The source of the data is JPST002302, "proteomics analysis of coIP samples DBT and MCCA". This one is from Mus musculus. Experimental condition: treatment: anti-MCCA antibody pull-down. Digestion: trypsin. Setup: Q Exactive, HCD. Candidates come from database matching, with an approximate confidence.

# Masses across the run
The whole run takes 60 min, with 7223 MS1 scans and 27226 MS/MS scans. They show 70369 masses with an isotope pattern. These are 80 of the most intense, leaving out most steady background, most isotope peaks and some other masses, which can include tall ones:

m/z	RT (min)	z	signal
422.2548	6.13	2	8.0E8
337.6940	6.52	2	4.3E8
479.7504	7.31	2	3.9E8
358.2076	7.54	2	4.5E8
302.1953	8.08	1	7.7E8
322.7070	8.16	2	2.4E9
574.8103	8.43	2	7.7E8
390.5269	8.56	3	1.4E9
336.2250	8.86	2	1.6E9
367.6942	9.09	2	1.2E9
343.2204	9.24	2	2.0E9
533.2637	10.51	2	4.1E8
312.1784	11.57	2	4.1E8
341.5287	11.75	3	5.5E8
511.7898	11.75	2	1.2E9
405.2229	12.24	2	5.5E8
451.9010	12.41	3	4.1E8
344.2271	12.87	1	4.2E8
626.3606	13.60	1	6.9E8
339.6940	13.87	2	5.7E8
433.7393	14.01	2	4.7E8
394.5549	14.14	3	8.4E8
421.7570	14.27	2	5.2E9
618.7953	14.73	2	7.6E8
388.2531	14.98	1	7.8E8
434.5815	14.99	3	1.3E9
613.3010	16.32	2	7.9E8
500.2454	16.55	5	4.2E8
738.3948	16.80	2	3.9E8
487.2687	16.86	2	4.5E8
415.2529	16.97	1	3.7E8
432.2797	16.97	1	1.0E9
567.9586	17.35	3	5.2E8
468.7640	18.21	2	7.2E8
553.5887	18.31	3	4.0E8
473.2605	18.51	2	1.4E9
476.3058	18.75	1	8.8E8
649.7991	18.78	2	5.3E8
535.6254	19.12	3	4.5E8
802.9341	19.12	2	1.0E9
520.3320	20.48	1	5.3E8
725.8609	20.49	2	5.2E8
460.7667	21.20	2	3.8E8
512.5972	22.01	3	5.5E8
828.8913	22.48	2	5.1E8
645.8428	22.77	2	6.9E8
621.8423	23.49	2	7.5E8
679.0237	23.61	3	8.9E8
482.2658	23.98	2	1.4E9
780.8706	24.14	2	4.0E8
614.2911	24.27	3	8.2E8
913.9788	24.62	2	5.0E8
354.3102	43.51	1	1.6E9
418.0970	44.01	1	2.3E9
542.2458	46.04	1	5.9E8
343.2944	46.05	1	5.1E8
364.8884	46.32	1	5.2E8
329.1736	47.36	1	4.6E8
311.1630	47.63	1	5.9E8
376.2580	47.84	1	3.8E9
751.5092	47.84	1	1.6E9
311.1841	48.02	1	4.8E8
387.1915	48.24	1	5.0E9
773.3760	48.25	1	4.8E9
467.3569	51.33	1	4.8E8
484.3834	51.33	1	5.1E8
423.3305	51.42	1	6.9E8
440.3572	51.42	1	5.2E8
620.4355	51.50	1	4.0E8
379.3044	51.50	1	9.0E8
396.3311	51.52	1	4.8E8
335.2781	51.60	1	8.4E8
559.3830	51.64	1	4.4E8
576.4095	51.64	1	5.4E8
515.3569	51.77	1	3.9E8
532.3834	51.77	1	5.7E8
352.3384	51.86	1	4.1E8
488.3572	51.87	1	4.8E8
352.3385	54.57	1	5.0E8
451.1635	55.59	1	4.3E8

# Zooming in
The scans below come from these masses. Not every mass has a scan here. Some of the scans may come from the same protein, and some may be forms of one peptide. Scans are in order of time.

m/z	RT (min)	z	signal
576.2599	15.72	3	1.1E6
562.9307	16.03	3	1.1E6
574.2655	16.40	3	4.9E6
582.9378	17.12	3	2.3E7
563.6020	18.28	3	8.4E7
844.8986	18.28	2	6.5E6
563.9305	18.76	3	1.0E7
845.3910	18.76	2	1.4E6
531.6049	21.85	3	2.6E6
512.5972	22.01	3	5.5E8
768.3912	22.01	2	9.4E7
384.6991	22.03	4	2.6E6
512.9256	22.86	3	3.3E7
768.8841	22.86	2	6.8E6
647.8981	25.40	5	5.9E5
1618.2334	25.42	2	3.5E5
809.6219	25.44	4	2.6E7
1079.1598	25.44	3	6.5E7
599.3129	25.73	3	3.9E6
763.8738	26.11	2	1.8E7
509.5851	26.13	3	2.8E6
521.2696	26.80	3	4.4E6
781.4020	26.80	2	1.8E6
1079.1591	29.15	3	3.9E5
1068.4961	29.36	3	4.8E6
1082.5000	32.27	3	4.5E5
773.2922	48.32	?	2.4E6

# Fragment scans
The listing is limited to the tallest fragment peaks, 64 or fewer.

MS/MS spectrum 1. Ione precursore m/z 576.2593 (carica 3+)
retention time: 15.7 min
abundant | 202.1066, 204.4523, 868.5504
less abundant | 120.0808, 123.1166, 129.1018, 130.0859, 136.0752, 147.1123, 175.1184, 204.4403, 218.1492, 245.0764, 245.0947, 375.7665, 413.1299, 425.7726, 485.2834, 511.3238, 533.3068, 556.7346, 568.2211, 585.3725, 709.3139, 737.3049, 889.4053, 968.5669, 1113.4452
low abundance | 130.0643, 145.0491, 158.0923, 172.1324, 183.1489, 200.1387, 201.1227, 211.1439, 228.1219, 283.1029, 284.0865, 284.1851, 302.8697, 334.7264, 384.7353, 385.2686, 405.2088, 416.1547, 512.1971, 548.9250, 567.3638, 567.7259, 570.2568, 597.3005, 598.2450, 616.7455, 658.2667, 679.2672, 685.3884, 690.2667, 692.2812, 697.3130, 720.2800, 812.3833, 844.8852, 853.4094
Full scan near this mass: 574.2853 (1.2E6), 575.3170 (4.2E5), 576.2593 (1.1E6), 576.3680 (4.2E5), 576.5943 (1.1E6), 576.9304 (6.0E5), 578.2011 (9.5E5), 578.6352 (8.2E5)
Fragment assignments:
y1-18: 129.1018
y1-17: 130.0859
imm(Y): 136.0752
y1: 147.1123
a2: 158.0923
y2-18: 200.1387
y2-17: 201.1227
y2: 218.1492
b3-18: 283.1029
b3-17: 284.0865
int. HYD: 416.1547
y5-64: 511.3238
b10-18^2: 567.7259
b10-17^2: 568.2211
precursor-18^3: 570.2568
b11-17^2: 616.7455
b12-17^2: 690.2667
a7: 709.3139
b7-17: 720.2800
b7: 737.3049
y7: 853.4094
Best candidate: QGDEVSVHYDPM[Oxidation]IAK, carrying a sodium ion in place of a proton (+21.982 Da) at an undetermined site
Certainty: 35%
Alternative assignments: -

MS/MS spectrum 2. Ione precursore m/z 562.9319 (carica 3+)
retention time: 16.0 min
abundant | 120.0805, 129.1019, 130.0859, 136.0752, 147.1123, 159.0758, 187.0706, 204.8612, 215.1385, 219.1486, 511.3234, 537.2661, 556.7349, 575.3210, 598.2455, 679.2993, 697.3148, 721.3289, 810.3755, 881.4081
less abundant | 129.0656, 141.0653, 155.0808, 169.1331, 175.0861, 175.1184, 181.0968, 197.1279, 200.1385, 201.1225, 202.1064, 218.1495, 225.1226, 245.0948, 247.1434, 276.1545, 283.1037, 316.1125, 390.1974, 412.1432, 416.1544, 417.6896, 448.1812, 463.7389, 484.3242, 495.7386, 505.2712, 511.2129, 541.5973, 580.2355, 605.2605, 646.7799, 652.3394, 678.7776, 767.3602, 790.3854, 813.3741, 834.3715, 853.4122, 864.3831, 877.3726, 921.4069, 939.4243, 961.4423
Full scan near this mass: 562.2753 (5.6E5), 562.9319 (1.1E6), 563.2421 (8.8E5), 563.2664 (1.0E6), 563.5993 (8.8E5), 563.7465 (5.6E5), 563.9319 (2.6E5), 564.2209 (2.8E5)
Fragment assignments:
y1-18: 129.1019
y1-17: 130.0859
imm(Y): 136.0752
y1: 147.1123
y2-18: 200.1385
y2-17: 201.1225
y2: 218.1495
b3-18: 283.1037
b4-18: 412.1432
int. HYD: 416.1544
b8^2: 417.6896
y8-64^2: 463.7389
y8^2: 495.7386
b5-18: 511.2129
y5-64: 511.3234
precursor-64^3: 541.5973
b10^2: 556.7349
y5: 575.3210
b6-18: 580.2355
b6: 598.2455
b11^2: 605.2605
b12^2: 678.7776
b7-18: 679.2993
b7: 697.3148
b8: 834.3715
y7: 853.4122
Best candidate: QGDEVS[Dehydrated]VHYDPM[Oxidation]IAK
Certainty: 35%
Alternative assignments: QGD[Dehydrated]EVSVHYDPM[Oxidation]IAK, 25%; QGDE[Dehydrated]VSVHYDPM[Oxidation]IAK, 25%

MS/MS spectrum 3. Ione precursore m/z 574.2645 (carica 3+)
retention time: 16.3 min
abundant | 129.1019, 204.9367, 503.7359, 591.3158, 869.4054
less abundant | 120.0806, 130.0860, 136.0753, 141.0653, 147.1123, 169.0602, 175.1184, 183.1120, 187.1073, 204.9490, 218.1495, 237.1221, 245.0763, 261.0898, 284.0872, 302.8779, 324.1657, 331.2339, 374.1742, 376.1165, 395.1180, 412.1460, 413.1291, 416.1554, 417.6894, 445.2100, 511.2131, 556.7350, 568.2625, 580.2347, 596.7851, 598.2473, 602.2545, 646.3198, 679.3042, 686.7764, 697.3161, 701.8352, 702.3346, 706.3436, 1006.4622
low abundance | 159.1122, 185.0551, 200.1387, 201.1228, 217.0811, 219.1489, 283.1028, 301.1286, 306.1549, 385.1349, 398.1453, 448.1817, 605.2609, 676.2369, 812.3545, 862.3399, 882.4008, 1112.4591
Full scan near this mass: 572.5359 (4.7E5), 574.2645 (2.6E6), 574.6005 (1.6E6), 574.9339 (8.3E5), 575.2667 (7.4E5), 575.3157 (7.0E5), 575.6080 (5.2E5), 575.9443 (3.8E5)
Fragment assignments:
y1-18: 129.1019
y1-17: 130.0860
imm(Y): 136.0753
y1: 147.1123
int. VS-28: 159.1122
b2-17: 169.0602
int. VS: 187.1073
y2-18: 200.1387
y2-17: 201.1228
int. DE-28: 217.0811
y2: 218.1495
int. DE: 245.0763
int. PM[Dioxidation]: 261.0898
b3-18: 283.1028
b3-17: 284.0872
int. HY: 301.1286
int. SVH-18: 306.1549
int. SVH: 324.1657
y3: 331.2339
int. PM[Dioxidation]I: 374.1742
int. DPM[Dioxidation]: 376.1165
b4-18: 412.1460
b4-17: 413.1291
int. HYD: 416.1554
b8-18^2: 417.6894
int. PM[Dioxidation]IA: 445.2100
y8^2: 503.7359
b5-18: 511.2131
b10-18^2: 556.7350
precursor-18^3: 568.2625
y5: 591.3158
y10^2: 596.7851
b6-18: 598.2473
b11-18^2: 605.2609
y11^2: 646.3198
b12-18^2: 686.7764
b7-18: 697.3161
y12-18^2: 701.8352
y12-17^2: 702.3346
y6: 706.3436
y7: 869.4054
y8: 1006.4622
b10-18: 1112.4591
Best candidate: QGDEVSVHYDPM[Dioxidation]IAK
Certainty: 85%
Alternative assignments: -

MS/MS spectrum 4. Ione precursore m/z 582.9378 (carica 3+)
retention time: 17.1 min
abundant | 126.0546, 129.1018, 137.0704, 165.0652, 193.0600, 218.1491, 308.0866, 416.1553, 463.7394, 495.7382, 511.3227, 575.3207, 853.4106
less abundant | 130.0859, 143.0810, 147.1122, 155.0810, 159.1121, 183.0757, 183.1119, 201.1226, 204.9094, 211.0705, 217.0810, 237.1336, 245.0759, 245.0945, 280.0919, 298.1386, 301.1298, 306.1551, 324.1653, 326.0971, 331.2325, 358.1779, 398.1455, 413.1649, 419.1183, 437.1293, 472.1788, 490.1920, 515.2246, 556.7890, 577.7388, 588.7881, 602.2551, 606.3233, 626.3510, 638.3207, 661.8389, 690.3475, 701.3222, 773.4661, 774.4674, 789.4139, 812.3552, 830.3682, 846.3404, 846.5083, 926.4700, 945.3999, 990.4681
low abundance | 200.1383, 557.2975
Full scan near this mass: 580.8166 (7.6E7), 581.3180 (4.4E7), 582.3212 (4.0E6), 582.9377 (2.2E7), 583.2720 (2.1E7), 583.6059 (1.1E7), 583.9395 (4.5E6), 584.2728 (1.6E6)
Against scan 3, the neutral mass is about 26.02 Da heavier. Shared peaks include scan 3's y1, y2 and y3.
Fragment assignments:
y1-18: 129.1018
y1-17: 130.0859
a1: 143.0810
y1: 147.1122
y2-18: 200.1383
y2-17: 201.1226
b2-17: 211.0705
y2: 218.1491
int. SVH-18: 306.1551
int. SVH: 324.1653
b3-17: 326.0971
y3: 331.2325
int. PM[Oxidation]I: 358.1779
int. HYD: 416.1553
y8-64^2: 463.7394
y8^2: 495.7382
y5-64: 511.3227
int. VHYD: 515.2246
y10-64^2: 556.7890
y5: 575.3207
b10-18^2: 577.7388
y10^2: 588.7881
y11-64^2: 606.3233
y6-64: 626.3510
y11^2: 638.3207
y6: 690.3475
y7-64: 789.4139
y7: 853.4106
y8-64: 926.4700
y8: 990.4681
Best candidate: [Acetyl]-QGDEVSVHYDPM[Oxidation]IAK
Certainty: 65%
Alternative assignments: [Acetyl]-QGDEVSVHYDP[Oxidation]MIAK, 5%

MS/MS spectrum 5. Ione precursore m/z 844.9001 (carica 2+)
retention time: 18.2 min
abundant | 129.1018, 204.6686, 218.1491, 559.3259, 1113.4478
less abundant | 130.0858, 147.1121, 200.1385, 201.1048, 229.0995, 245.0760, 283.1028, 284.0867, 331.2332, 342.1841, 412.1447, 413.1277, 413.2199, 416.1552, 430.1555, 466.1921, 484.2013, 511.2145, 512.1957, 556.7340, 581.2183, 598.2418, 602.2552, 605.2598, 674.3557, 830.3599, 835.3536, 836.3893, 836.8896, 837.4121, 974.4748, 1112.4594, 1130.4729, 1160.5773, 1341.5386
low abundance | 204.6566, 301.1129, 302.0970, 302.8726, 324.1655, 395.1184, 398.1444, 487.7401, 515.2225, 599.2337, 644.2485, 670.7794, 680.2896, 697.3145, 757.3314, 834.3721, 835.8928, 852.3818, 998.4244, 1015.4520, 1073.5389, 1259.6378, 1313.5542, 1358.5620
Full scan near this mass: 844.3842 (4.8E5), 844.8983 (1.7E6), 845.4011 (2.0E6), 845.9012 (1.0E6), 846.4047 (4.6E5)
Relative to scan 3, the neutral mass is about 31.99 Da lighter. Shared peaks include scan 3's y1, y2 and y3. Shifted by that mass, divided by the ion's charge: scan 3's y5 to 559.3259, y6 to 674.3557, y7 to 837.4121, y8 to 974.4748, y8^2 to 487.7401.
Fragment assignments:
y1-18: 129.1018
y1-17: 130.0858
y1: 147.1121
y2-18: 200.1385
int. PM-28: 201.1048
y2: 218.1491
int. PM: 229.0995
int. DE: 245.0760
b3-18: 283.1028
b3-17: 284.0867
b3: 301.1129
int. GDE: 302.0970
int. SVH: 324.1655
y3: 331.2332
int. PMI: 342.1841
b4-18: 412.1447
b4-17: 413.1277
int. PMIA: 413.2199
int. HYD: 416.1552
b4: 430.1555
y8^2: 487.7401
b5-18: 511.2145
b5-17: 512.1957
int. VHYD: 515.2225
b10-18^2: 556.7340
y5: 559.3259
b6-18: 598.2418
b6-17: 599.2337
b11-18^2: 605.2598
b12-18^2: 670.7794
y6: 674.3557
b7-18: 697.3145
b8-18: 834.3721
b8-17: 835.3536
precursor-18^2: 835.8928
precursor-17^2: 836.3893
precursor-17^2+i: 836.8896
y7: 837.4121
b8: 852.3818
y8: 974.4748
b9-17: 998.4244
b9: 1015.4520
y9: 1073.5389
b10-18: 1112.4594
b10-17: 1113.4478
b10: 1130.4729
y10: 1160.5773
y11: 1259.6378
b12-17: 1341.5386
b12: 1358.5620
Best candidate: QGDEVSVHYDPMIAK
Certainty: 99%
Alternative assignments: -

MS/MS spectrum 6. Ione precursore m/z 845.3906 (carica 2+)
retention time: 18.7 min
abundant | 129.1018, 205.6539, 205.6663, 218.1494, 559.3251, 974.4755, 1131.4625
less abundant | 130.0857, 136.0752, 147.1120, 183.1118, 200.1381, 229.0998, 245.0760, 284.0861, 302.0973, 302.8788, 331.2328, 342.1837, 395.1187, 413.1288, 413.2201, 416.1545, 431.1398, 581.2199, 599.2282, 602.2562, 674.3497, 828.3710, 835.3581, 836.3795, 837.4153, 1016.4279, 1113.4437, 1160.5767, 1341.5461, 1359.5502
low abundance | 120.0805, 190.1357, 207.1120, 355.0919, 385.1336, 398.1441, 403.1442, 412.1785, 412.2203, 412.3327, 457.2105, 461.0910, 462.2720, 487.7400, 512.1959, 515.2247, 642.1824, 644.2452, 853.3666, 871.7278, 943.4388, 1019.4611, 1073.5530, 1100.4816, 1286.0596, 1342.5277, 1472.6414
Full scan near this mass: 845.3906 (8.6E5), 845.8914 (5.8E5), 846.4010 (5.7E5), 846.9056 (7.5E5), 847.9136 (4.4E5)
Compared with scan 5, the neutral mass is about 0.98 Da heavier. The peaks in common include that scan's y2, y3, y5, y6, y7, y8, y8^2 and y10. Moved by the same mass: that scan's b3 to 302.0973, b4 to 431.1398, b8 to 853.3666, b9 to 1016.4279, b10 to 1131.4625.
Fragment assignments:
y1-18: 129.1018
y1-17: 130.0857
imm(Y): 136.0752
y1: 147.1120
y2-18: 200.1381
y2: 218.1494
int. PM: 229.0998
int. DE: 245.0760
b3-18: 284.0861
b3: 302.0973
y3: 331.2328
int. PMI: 342.1837
a4: 403.1442
b4-18: 413.1288
int. PMIA: 413.2201
int. HYD: 416.1545
b4: 431.1398
int. DPMI: 457.2105
y4: 462.2720
y8^2: 487.7400
b5-18: 512.1959
int. VHYD: 515.2247
y5: 559.3251
b6-18: 599.2282
y6: 674.3497
b8-18: 835.3581
precursor-18^2: 836.3795
y7: 837.4153
b8: 853.3666
y8: 974.4755
b9: 1016.4279
b10-18: 1113.4437
b10: 1131.4625
y10: 1160.5767
b12-18: 1341.5461
b12-17: 1342.5277
b12: 1359.5502
b13: 1472.6414
Best candidate: Q[Deamidated]GDEVSVHYDPMIAK
Certainty: 98%
Alternative assignments: -

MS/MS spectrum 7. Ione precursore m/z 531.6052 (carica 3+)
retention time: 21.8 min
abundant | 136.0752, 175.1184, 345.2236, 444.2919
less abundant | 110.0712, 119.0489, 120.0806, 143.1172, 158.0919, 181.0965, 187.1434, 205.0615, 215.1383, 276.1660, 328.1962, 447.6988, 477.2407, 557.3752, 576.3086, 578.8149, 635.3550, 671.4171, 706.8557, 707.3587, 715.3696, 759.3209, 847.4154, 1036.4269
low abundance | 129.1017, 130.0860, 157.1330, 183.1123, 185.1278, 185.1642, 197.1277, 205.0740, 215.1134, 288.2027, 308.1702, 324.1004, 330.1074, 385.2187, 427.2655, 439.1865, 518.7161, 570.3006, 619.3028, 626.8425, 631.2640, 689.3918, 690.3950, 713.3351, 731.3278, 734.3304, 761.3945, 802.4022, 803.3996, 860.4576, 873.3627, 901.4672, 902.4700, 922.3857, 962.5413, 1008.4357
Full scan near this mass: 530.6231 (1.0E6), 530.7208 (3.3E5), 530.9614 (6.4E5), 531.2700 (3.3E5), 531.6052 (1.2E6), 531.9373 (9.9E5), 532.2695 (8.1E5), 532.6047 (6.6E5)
Fragment assignments:
imm(H): 110.0712
imm(Y): 136.0752
y1-17: 158.0919
y1: 175.1184
y2: 288.2027
int. LH[Carbamidomethyl]: 308.1702
b2: 324.1004
y3-17: 328.1962
y3: 345.2236
y4-17: 427.2655
y4: 444.2919
b7^2: 518.7161
y5: 557.3752
y9-17^2: 570.3006
y9^2: 578.8149
y10-17^2: 626.8425
b4: 631.2640
y10^2: 635.3550
y6: 671.4171
y11-17^2: 706.8557
y11-17^2+i: 707.3587
y11^2: 715.3696
a5: 731.3278
b5: 759.3209
b6: 922.3857
y8: 962.5413
a7: 1008.4357
b7: 1036.4269
Best candidate: YC[Carbamidomethyl]LH[Carbamidomethyl]QYNIVGLR
Certainty: 90%
Alternative assignments: -

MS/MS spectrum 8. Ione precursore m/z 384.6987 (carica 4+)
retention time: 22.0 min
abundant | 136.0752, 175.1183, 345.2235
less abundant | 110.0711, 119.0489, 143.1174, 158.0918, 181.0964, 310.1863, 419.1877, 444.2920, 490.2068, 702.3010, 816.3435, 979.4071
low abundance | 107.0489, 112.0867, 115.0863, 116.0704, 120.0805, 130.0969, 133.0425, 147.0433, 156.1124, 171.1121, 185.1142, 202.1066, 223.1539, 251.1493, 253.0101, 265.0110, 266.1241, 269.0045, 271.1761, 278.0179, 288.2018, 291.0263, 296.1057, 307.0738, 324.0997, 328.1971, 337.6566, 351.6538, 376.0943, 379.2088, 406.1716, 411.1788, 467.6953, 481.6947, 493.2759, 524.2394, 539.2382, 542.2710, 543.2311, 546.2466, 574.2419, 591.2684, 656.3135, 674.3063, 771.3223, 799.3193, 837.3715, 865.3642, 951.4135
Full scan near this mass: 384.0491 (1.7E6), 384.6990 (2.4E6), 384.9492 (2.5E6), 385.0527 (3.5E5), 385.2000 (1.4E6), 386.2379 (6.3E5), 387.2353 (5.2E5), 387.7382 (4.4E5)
Against scan 7, this peptide measures about 57.03 Da lighter. The peaks in common include that scan's b2, y1, y2, y3 and y4. Moved by the same mass, divided by the ion's charge: scan 7's b4 to 574.2419, b5 to 702.3010, b6 to 865.3642, b7 to 979.4071, b7^2 to 490.2068.
Fragment assignments:
imm(H): 110.0711
imm(R-17): 112.0867
imm(C(cam)): 133.0425
imm(Y): 136.0752
int. GL-28: 143.1174
y1-17: 158.0918
int. GL: 171.1121
y1: 175.1183
int. LH-28: 223.1539
int. LH: 251.1493
int. HQ: 266.1241
y2-17: 271.1761
y2: 288.2018
a2: 296.1057
b2: 324.0997
y3-17: 328.1971
y3: 345.2235
b5^2: 351.6538
int. LHQ: 379.2088
int. QYN: 406.1716
int. C[Carbamidomethyl]LH: 411.1788
y4: 444.2920
b7-17^2: 481.6947
b7^2: 490.2068
int. C[Carbamidomethyl]LHQ: 539.2382
int. LHQY: 542.2710
int. HQYN: 543.2311
a4: 546.2466
b4: 574.2419
a5: 674.3063
b5: 702.3010
a6: 837.3715
b6: 865.3642
a7: 951.4135
b7: 979.4071
Best candidate: YC[Carbamidomethyl]LHQYNIVGLR
Certainty: 99%
Alternative assignments: -

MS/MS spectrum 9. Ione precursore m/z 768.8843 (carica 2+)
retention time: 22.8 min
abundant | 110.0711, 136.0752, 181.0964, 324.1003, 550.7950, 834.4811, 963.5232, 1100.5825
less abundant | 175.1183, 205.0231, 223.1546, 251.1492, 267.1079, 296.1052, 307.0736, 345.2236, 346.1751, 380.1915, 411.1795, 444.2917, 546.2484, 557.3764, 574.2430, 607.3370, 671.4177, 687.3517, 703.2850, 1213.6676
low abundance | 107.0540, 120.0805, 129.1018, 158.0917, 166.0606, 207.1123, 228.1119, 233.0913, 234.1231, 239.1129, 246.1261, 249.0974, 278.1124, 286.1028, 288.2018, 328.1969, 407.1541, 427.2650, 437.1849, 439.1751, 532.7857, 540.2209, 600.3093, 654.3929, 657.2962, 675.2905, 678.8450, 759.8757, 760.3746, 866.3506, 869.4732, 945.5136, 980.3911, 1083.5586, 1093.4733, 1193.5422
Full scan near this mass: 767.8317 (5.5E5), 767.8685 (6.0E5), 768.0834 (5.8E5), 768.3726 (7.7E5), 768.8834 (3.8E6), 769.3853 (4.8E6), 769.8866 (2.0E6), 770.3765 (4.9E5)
Compared with scan 8, this peptide measures about 0.99 Da heavier. Recurring here: that scan's b2, b4, y1, y2, y3 and y4. Shifted by that mass: that scan's b5 to 703.2850, b6 to 866.3506, b7 to 980.3911.
Fragment assignments:
imm(H): 110.0711
imm(Y): 136.0752
y1-17: 158.0917
y1: 175.1183
int. LH-28: 223.1546
int. HQ[Deamidated]-28: 239.1129
int. LH: 251.1492
int. HQ[Deamidated]: 267.1079
int. YN: 278.1124
y2: 288.2018
a2: 296.1052
b2: 324.1003
y3-17: 328.1969
y3: 345.2236
int. LHQ[Deamidated]: 380.1915
int. Q[Deamidated]YN: 407.1541
int. C[Carbamidomethyl]LH: 411.1795
y4-17: 427.2650
b3: 437.1849
y4: 444.2917
int. C[Carbamidomethyl]LHQ[Deamidated]: 540.2209
a4: 546.2484
y9^2: 550.7950
y5: 557.3764
b4: 574.2430
y10^2: 607.3370
y6-17: 654.3929
y6: 671.4177
a5: 675.2905
y11-17^2: 678.8450
y11^2: 687.3517
b5: 703.2850
precursor-18^2: 759.8757
precursor-17^2: 760.3746
y7: 834.4811
b6: 866.3506
y8: 963.5232
b7: 980.3911
y9-17: 1083.5586
b8: 1093.4733
y9: 1100.5825
y10: 1213.6676
Best candidate: YC[Carbamidomethyl]LHQ[Deamidated]YNIVGLR
Certainty: 99%
Alternative assignments: -

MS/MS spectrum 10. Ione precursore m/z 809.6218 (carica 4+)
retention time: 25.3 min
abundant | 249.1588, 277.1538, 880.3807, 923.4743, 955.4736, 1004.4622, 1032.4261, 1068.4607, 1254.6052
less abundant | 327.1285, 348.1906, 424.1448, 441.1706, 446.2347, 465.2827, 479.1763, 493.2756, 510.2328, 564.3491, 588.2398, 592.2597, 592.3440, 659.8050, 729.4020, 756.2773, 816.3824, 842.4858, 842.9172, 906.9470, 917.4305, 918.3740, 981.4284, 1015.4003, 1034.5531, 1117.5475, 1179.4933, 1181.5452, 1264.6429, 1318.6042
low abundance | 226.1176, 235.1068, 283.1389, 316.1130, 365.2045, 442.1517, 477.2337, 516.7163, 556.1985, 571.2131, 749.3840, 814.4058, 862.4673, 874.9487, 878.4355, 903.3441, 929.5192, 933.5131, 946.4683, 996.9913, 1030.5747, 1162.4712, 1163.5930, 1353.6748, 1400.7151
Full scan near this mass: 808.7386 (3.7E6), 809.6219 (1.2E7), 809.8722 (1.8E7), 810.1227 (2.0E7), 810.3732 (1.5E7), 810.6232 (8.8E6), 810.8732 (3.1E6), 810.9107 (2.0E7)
Fragment assignments:
int. PGA: 226.1176
int. YA: 235.1068
a2: 249.1588
b2: 277.1538
int. PGAG: 283.1389
int. AED: 316.1130
int. PDN: 327.1285
b3: 348.1906
int. PDNN: 441.1706
y4-64: 446.2347
b4: 477.2337
int. YAED: 479.1763
int. PGAGPL: 493.2756
y4: 510.2328
int. PDNNF: 588.2398
b5: 592.2597
y12^2: 659.8050
y15^2: 814.4058
y8-64: 816.3824
y16^2: 842.9172
y18-64^2: 874.9487
y17^2: 878.4355
y8: 880.3807
y18^2: 906.9470
y9-64: 917.4305
b8: 918.3740
y19-64^2: 923.4743
y19-18^2: 946.4683
y19^2: 955.4736
y9: 981.4284
y10-64: 1004.4622
b9-17: 1015.4003
b9: 1032.4261
y10: 1068.4607
y11-64: 1117.5475
b10-17: 1162.4712
b10: 1179.4933
y11: 1181.5452
y12-64: 1254.6052
y12: 1318.6042
y13-64: 1353.6748
Best candidate: IYAEDPDNNFM[Oxidation]PGAGPLVHLSTPSADM[Oxidation]STR
Certainty: 99%
Alternative assignments: -

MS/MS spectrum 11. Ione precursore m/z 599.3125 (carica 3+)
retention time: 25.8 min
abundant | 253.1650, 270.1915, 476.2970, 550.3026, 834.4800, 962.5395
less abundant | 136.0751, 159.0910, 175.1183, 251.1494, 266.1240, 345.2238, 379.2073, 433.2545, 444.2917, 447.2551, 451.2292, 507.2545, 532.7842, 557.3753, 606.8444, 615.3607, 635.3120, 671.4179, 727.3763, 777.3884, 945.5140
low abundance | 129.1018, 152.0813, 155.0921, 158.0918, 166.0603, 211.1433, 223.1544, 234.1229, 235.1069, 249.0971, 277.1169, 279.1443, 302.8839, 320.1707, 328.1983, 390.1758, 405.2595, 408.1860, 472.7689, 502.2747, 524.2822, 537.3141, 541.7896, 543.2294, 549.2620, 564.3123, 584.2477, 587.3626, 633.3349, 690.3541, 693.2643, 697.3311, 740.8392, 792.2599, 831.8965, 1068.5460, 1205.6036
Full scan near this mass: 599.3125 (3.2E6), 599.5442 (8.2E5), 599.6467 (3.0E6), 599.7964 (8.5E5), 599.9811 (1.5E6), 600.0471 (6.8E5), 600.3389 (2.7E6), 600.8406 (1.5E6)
Relative to scan 7, this peptide measures about 203.12 Da heavier. The peaks in common include that scan's y1, y3, y4, y5, y6 and y8.
Fragment assignments:
imm(Y): 136.0751
y1-17: 158.0918
y1: 175.1183
int. LH-28: 223.1544
int. LH: 251.1494
b2-17: 253.1650
int. HQ: 266.1240
b2: 270.1915
int. RY: 320.1707
y3-17: 328.1983
y3: 345.2238
int. LHQ: 379.2073
a3: 405.2595
b3: 433.2545
y4: 444.2917
y9-17^2: 541.7896
int. HQYN: 543.2294
y9^2: 550.3026
y5: 557.3753
b4: 584.2477
y10^2: 606.8444
y6: 671.4179
b5: 697.3311
y7: 834.4800
y8-17: 945.5140
y8: 962.5395
Best candidate: LRYC[Trioxidation]LHQYNIVGLR
Certainty: 90%
Alternative assignments: -

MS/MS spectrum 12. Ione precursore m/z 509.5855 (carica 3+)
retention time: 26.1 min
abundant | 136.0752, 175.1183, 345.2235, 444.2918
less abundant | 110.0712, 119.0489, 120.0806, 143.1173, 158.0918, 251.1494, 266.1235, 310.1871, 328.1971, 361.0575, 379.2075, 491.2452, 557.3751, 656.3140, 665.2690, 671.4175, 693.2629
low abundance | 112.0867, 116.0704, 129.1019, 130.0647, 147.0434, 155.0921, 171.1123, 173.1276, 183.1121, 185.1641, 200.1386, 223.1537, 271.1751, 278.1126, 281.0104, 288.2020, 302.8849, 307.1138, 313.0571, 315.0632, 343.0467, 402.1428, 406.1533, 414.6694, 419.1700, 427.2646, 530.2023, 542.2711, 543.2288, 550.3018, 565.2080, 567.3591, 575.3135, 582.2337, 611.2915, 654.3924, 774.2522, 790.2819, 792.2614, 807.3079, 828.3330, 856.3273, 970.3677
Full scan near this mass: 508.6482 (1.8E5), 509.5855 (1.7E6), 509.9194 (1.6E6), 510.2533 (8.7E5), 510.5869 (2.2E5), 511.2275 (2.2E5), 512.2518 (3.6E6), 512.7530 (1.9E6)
Against scan 8, the neutral mass is about 9.03 Da lighter. Recurring here: scan 8's y1, y2, y3 and y4. Shifted by that mass: that scan's b2 to 315.0632, b4 to 565.2080, b5 to 693.2629, b6 to 856.3273, b7 to 970.3677.
Fragment assignments:
imm(H): 110.0712
imm(R-17): 112.0867
imm(Y): 136.0752
int. GL-28: 143.1173
y1-17: 158.0918
int. GL: 171.1123
y1: 175.1183
int. LH-28: 223.1537
int. LH: 251.1494
int. HQ: 266.1235
y2-17: 271.1751
int. YN: 278.1126
y2: 288.2020
b2: 315.0632
y3-17: 328.1971
y3: 345.2235
int. LHQ: 379.2075
int. C[Trioxidation]LH: 402.1428
y4-17: 427.2646
y4: 444.2918
int. C[Trioxidation]LHQ: 530.2023
int. LHQY: 542.2711
int. HQYN: 543.2288
y9^2: 550.3018
y5: 557.3751
b4: 565.2080
y6-17: 654.3924
a5: 665.2690
y6: 671.4175
b5: 693.2629
a6: 828.3330
b6: 856.3273
b7: 970.3677
Best candidate: YC[Trioxidation]LHQYNIVGLR
Certainty: 90%
Alternative assignments: -

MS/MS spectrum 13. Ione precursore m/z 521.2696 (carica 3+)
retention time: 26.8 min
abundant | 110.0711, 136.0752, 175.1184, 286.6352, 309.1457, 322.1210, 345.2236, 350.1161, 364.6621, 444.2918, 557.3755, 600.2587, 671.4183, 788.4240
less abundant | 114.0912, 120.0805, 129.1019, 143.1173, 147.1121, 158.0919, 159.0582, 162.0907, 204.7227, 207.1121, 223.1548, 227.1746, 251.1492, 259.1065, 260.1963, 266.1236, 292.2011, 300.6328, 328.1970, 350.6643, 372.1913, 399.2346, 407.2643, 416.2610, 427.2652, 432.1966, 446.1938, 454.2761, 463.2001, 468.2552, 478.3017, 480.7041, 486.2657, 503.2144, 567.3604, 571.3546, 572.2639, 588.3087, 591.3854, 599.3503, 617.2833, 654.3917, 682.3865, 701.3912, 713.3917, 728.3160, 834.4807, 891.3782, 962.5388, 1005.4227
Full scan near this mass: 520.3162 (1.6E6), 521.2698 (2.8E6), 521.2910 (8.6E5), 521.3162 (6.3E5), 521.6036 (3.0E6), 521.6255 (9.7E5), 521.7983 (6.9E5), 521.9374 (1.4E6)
Compared with scan 8, this peptide measures about 26.02 Da heavier. The peaks in common include that scan's y1, y3 and y4. Moved by the same mass, divided by the ion's charge: scan 8's b2 to 350.1161, b4 to 600.2587, b5 to 728.3160, b5^2 to 364.6621, b6 to 891.3782.
Fragment assignments:
imm(H): 110.0711
imm(Y): 136.0752
y1-17: 158.0919
a1: 162.0907
y1: 175.1184
int. LH-28: 223.1548
int. LH: 251.1492
int. HQ: 266.1236
b4^2: 300.6328
a2: 322.1210
y3-17: 328.1970
y3: 345.2236
b2: 350.1161
b5^2: 364.6621
y4-17: 427.2652
y4: 444.2918
b6^2: 446.1938
b3: 463.2001
b7^2: 503.2144
y5: 557.3755
a4: 572.2639
b4: 600.2587
y6-17: 654.3917
y6: 671.4183
b5: 728.3160
y7: 834.4807
b6: 891.3782
y8: 962.5388
b7: 1005.4227
Best candidate: [Delta:H(2)C(2)]-YC[Carbamidomethyl]LHQYNIVGLR
Certainty: 90%
Alternative assignments: -

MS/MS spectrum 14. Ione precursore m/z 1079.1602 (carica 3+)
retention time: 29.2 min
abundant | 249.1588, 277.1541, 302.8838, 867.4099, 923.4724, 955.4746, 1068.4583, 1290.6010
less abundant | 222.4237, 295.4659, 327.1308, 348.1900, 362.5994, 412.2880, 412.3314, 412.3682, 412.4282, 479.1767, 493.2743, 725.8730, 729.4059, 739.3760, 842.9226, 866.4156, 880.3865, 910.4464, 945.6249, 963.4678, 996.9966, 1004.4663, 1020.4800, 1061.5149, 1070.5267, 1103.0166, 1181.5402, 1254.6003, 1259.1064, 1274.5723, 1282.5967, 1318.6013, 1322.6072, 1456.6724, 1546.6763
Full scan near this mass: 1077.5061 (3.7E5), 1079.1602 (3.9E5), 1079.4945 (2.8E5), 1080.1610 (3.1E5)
Fragment assignments:
a2: 249.1588
b2: 277.1541
int. PDN: 327.1308
b3: 348.1900
int. YAED: 479.1767
int. PGAGPL: 493.2743
y16^2: 842.9226
y8: 880.3865
y19-64^2: 923.4724
y19^2: 955.4746
y10-64: 1004.4663
y20-17^2: 1020.4800
y10: 1068.4583
y11: 1181.5402
y12-64: 1254.6003
y25-64^2: 1290.6010
y12: 1318.6013
y25^2: 1322.6072
Best candidate: IYAEDPDNNFM[Oxidation]PGAGPLVHLSTPSADM[Oxidation]STR
Certainty: 30%
Alternative assignments: -

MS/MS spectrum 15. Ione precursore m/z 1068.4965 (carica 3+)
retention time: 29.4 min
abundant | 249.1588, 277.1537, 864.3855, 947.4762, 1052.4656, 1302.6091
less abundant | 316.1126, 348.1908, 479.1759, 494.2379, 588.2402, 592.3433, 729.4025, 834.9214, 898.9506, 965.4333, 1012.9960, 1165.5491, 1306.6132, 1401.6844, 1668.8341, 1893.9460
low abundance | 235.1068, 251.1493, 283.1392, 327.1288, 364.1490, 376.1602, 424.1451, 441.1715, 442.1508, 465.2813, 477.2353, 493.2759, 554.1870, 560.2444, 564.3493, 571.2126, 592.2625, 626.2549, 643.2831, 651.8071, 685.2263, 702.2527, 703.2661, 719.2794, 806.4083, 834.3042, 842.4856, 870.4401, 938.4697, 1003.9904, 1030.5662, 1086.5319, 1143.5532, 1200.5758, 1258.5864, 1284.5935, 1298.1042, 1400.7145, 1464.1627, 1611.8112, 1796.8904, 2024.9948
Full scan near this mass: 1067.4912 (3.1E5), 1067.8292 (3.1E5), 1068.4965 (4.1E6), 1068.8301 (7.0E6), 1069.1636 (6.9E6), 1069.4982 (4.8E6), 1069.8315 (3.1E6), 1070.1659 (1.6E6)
Compared with scan 10, this peptide measures about 31.99 Da lighter. Recurring here: scan 10's b2, b3, b4 and b5.
Fragment assignments:
int. YA: 235.1068
a2: 249.1588
int. HL: 251.1493
b2: 277.1537
int. PGAG: 283.1392
int. AED: 316.1126
int. PDN: 327.1288
b3: 348.1908
int. YAE: 364.1490
int. NNF: 376.1602
int. PDNN: 441.1715
b4: 477.2353
int. YAED: 479.1759
int. PGAGPL: 493.2759
y4: 494.2379
int. PDNNF: 588.2402
b5: 592.2625
y12^2: 651.8071
int. PDNNFM: 719.2794
y15^2: 806.4083
y16^2: 834.9214
y8: 864.3855
y17^2: 870.4401
y18^2: 898.9506
y19-18^2: 938.4697
y19^2: 947.4762
y9: 965.4333
y20-18^2: 1003.9904
y20^2: 1012.9960
y10: 1052.4656
y21^2: 1086.5319
y22^2: 1143.5532
y11: 1165.5491
y23^2: 1200.5758
y12-18: 1284.5935
b25^2: 1298.1042
y12: 1302.6091
y25^2: 1306.6132
y13: 1401.6844
y28^2: 1464.1627
y15: 1611.8112
y16: 1668.8341
y18: 1796.8904
y19: 1893.9460
y20: 2024.9948
Best candidate: IYAEDPDNNFMPGAGPLVHLSTPSADMSTR
Certainty: 99%
Alternative assignments: -

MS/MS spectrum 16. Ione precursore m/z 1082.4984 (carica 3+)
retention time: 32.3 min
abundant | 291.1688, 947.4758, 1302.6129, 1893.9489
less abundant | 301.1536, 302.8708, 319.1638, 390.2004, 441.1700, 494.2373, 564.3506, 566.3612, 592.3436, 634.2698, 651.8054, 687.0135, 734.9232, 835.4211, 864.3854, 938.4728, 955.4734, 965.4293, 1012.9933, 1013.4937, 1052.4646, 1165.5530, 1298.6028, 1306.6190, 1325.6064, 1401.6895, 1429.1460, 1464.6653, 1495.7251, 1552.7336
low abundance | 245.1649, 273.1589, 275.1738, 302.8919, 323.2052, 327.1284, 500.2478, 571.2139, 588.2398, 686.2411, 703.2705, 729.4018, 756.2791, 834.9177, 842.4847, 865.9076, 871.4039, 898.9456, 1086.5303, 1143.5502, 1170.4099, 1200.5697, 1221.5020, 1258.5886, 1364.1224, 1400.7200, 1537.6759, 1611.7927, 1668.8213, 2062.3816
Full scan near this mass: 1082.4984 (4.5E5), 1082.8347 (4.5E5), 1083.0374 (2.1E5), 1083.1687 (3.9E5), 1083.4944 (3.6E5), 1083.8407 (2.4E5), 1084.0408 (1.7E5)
Compared with scan 15, this peptide measures about 42.01 Da heavier. Recurring here: scan 15's y18^2, y19, y19^2, y20^2, y21^2, y22^2, y23^2 and y25^2. Moved by the same mass: scan 15's b2 to 319.1638, b3 to 390.2004, b5 to 634.2698.
Fragment assignments:
a2: 291.1688
b2-18: 301.1536
b2: 319.1638
int. PDN: 327.1284
b3: 390.2004
int. PDNN: 441.1700
y4: 494.2373
int. PDNNF: 588.2398
b5: 634.2698
y12^2: 651.8054
y16^2: 834.9177
y16^2+i: 835.4211
y8: 864.3854
y18^2: 898.9456
y19-18^2: 938.4728
y19^2: 947.4758
y9: 965.4293
y20^2: 1012.9933
y20^2+i: 1013.4937
y10: 1052.4646
y21^2: 1086.5303
y22^2: 1143.5502
y11: 1165.5530
y23^2: 1200.5697
b10: 1221.5020
y12: 1302.6129
y25^2: 1306.6190
y26^2: 1364.1224
y16: 1668.8213
y19: 1893.9489
Best candidate: [Acetyl]-IYAEDPDNNFMPGAGPLVHLSTPSADMSTR
Certainty: 80%
Alternative assignments: -

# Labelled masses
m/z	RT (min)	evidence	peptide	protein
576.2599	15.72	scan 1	QGDEVSVHYDPM[Oxidation]IAK and a sodium ion in place of a proton (+21.982 Da), position not fixed by the fragments (only a guess)	Mccc1, if the peptide is right
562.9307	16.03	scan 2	QGDEVS[Dehydrated]VHYDPM[Oxidation]IAK (site uncertain)	Mccc1
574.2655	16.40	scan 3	QGDEVSVHYDPM[Dioxidation]IAK	Mccc1
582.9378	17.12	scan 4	[Acetyl]-QGDEVSVHYDPM[Oxidation]IAK (uncertain)	Mccc1, if the peptide is right
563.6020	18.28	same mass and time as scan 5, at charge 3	QGDEVSVHYDPMIAK	Mccc1
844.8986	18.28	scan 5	QGDEVSVHYDPMIAK	Mccc1
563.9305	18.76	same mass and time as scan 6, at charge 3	Q[Deamidated]GDEVSVHYDPMIAK	Mccc1
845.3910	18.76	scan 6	Q[Deamidated]GDEVSVHYDPMIAK	Mccc1
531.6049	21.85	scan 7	YC[Carbamidomethyl]LH[Carbamidomethyl]QYNIVGLR	Mccc1
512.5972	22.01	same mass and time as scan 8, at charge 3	YC[Carbamidomethyl]LHQYNIVGLR	Mccc1
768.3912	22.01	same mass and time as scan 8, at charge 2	YC[Carbamidomethyl]LHQYNIVGLR	Mccc1
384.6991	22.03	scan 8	YC[Carbamidomethyl]LHQYNIVGLR	Mccc1
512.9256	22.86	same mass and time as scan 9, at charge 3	YC[Carbamidomethyl]LHQ[Deamidated]YNIVGLR	Mccc1
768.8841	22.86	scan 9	YC[Carbamidomethyl]LHQ[Deamidated]YNIVGLR	Mccc1
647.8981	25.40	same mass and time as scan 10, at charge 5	IYAEDPDNNFM[Oxidation]PGAGPLVHLSTPSADM[Oxidation]STR	Mccc1
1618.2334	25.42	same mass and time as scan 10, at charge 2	IYAEDPDNNFM[Oxidation]PGAGPLVHLSTPSADM[Oxidation]STR	Mccc1
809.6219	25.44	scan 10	IYAEDPDNNFM[Oxidation]PGAGPLVHLSTPSADM[Oxidation]STR	Mccc1
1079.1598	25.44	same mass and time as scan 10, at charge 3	IYAEDPDNNFM[Oxidation]PGAGPLVHLSTPSADM[Oxidation]STR	Mccc1
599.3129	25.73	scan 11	LRYC[Trioxidation]LHQYNIVGLR	Mccc1
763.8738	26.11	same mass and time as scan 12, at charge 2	YC[Trioxidation]LHQYNIVGLR	Mccc1
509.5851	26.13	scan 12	YC[Trioxidation]LHQYNIVGLR	Mccc1
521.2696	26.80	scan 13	[Delta:H(2)C(2)]-YC[Carbamidomethyl]LHQYNIVGLR	Mccc1
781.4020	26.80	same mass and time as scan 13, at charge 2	[Delta:H(2)C(2)]-YC[Carbamidomethyl]LHQYNIVGLR	Mccc1
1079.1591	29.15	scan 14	IYAEDPDNNFM[Oxidation]PGAGPLVHLSTPSADM[Oxidation]STR (only a guess)	Mccc1, if the peptide is right
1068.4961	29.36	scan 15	IYAEDPDNNFMPGAGPLVHLSTPSADMSTR	Mccc1
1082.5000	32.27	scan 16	[Acetyl]-IYAEDPDNNFMPGAGPLVHLSTPSADMSTR (uncertain)	Mccc1, if the peptide is right
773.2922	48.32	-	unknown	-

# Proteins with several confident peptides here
- Scans 2, 3, 5, 6, 7, 8, 9, 10, 11, 12, 13 and 15: 4 peptides of Methylcrotonoyl-CoA carboxylase subunit alpha, mitochondrial (Mccc1, Q99MR8). These scans cover residues 382-411, 418-432 and 447-460 of its 717 residues. Scans 1, 4, 14 and 16 may belong here too.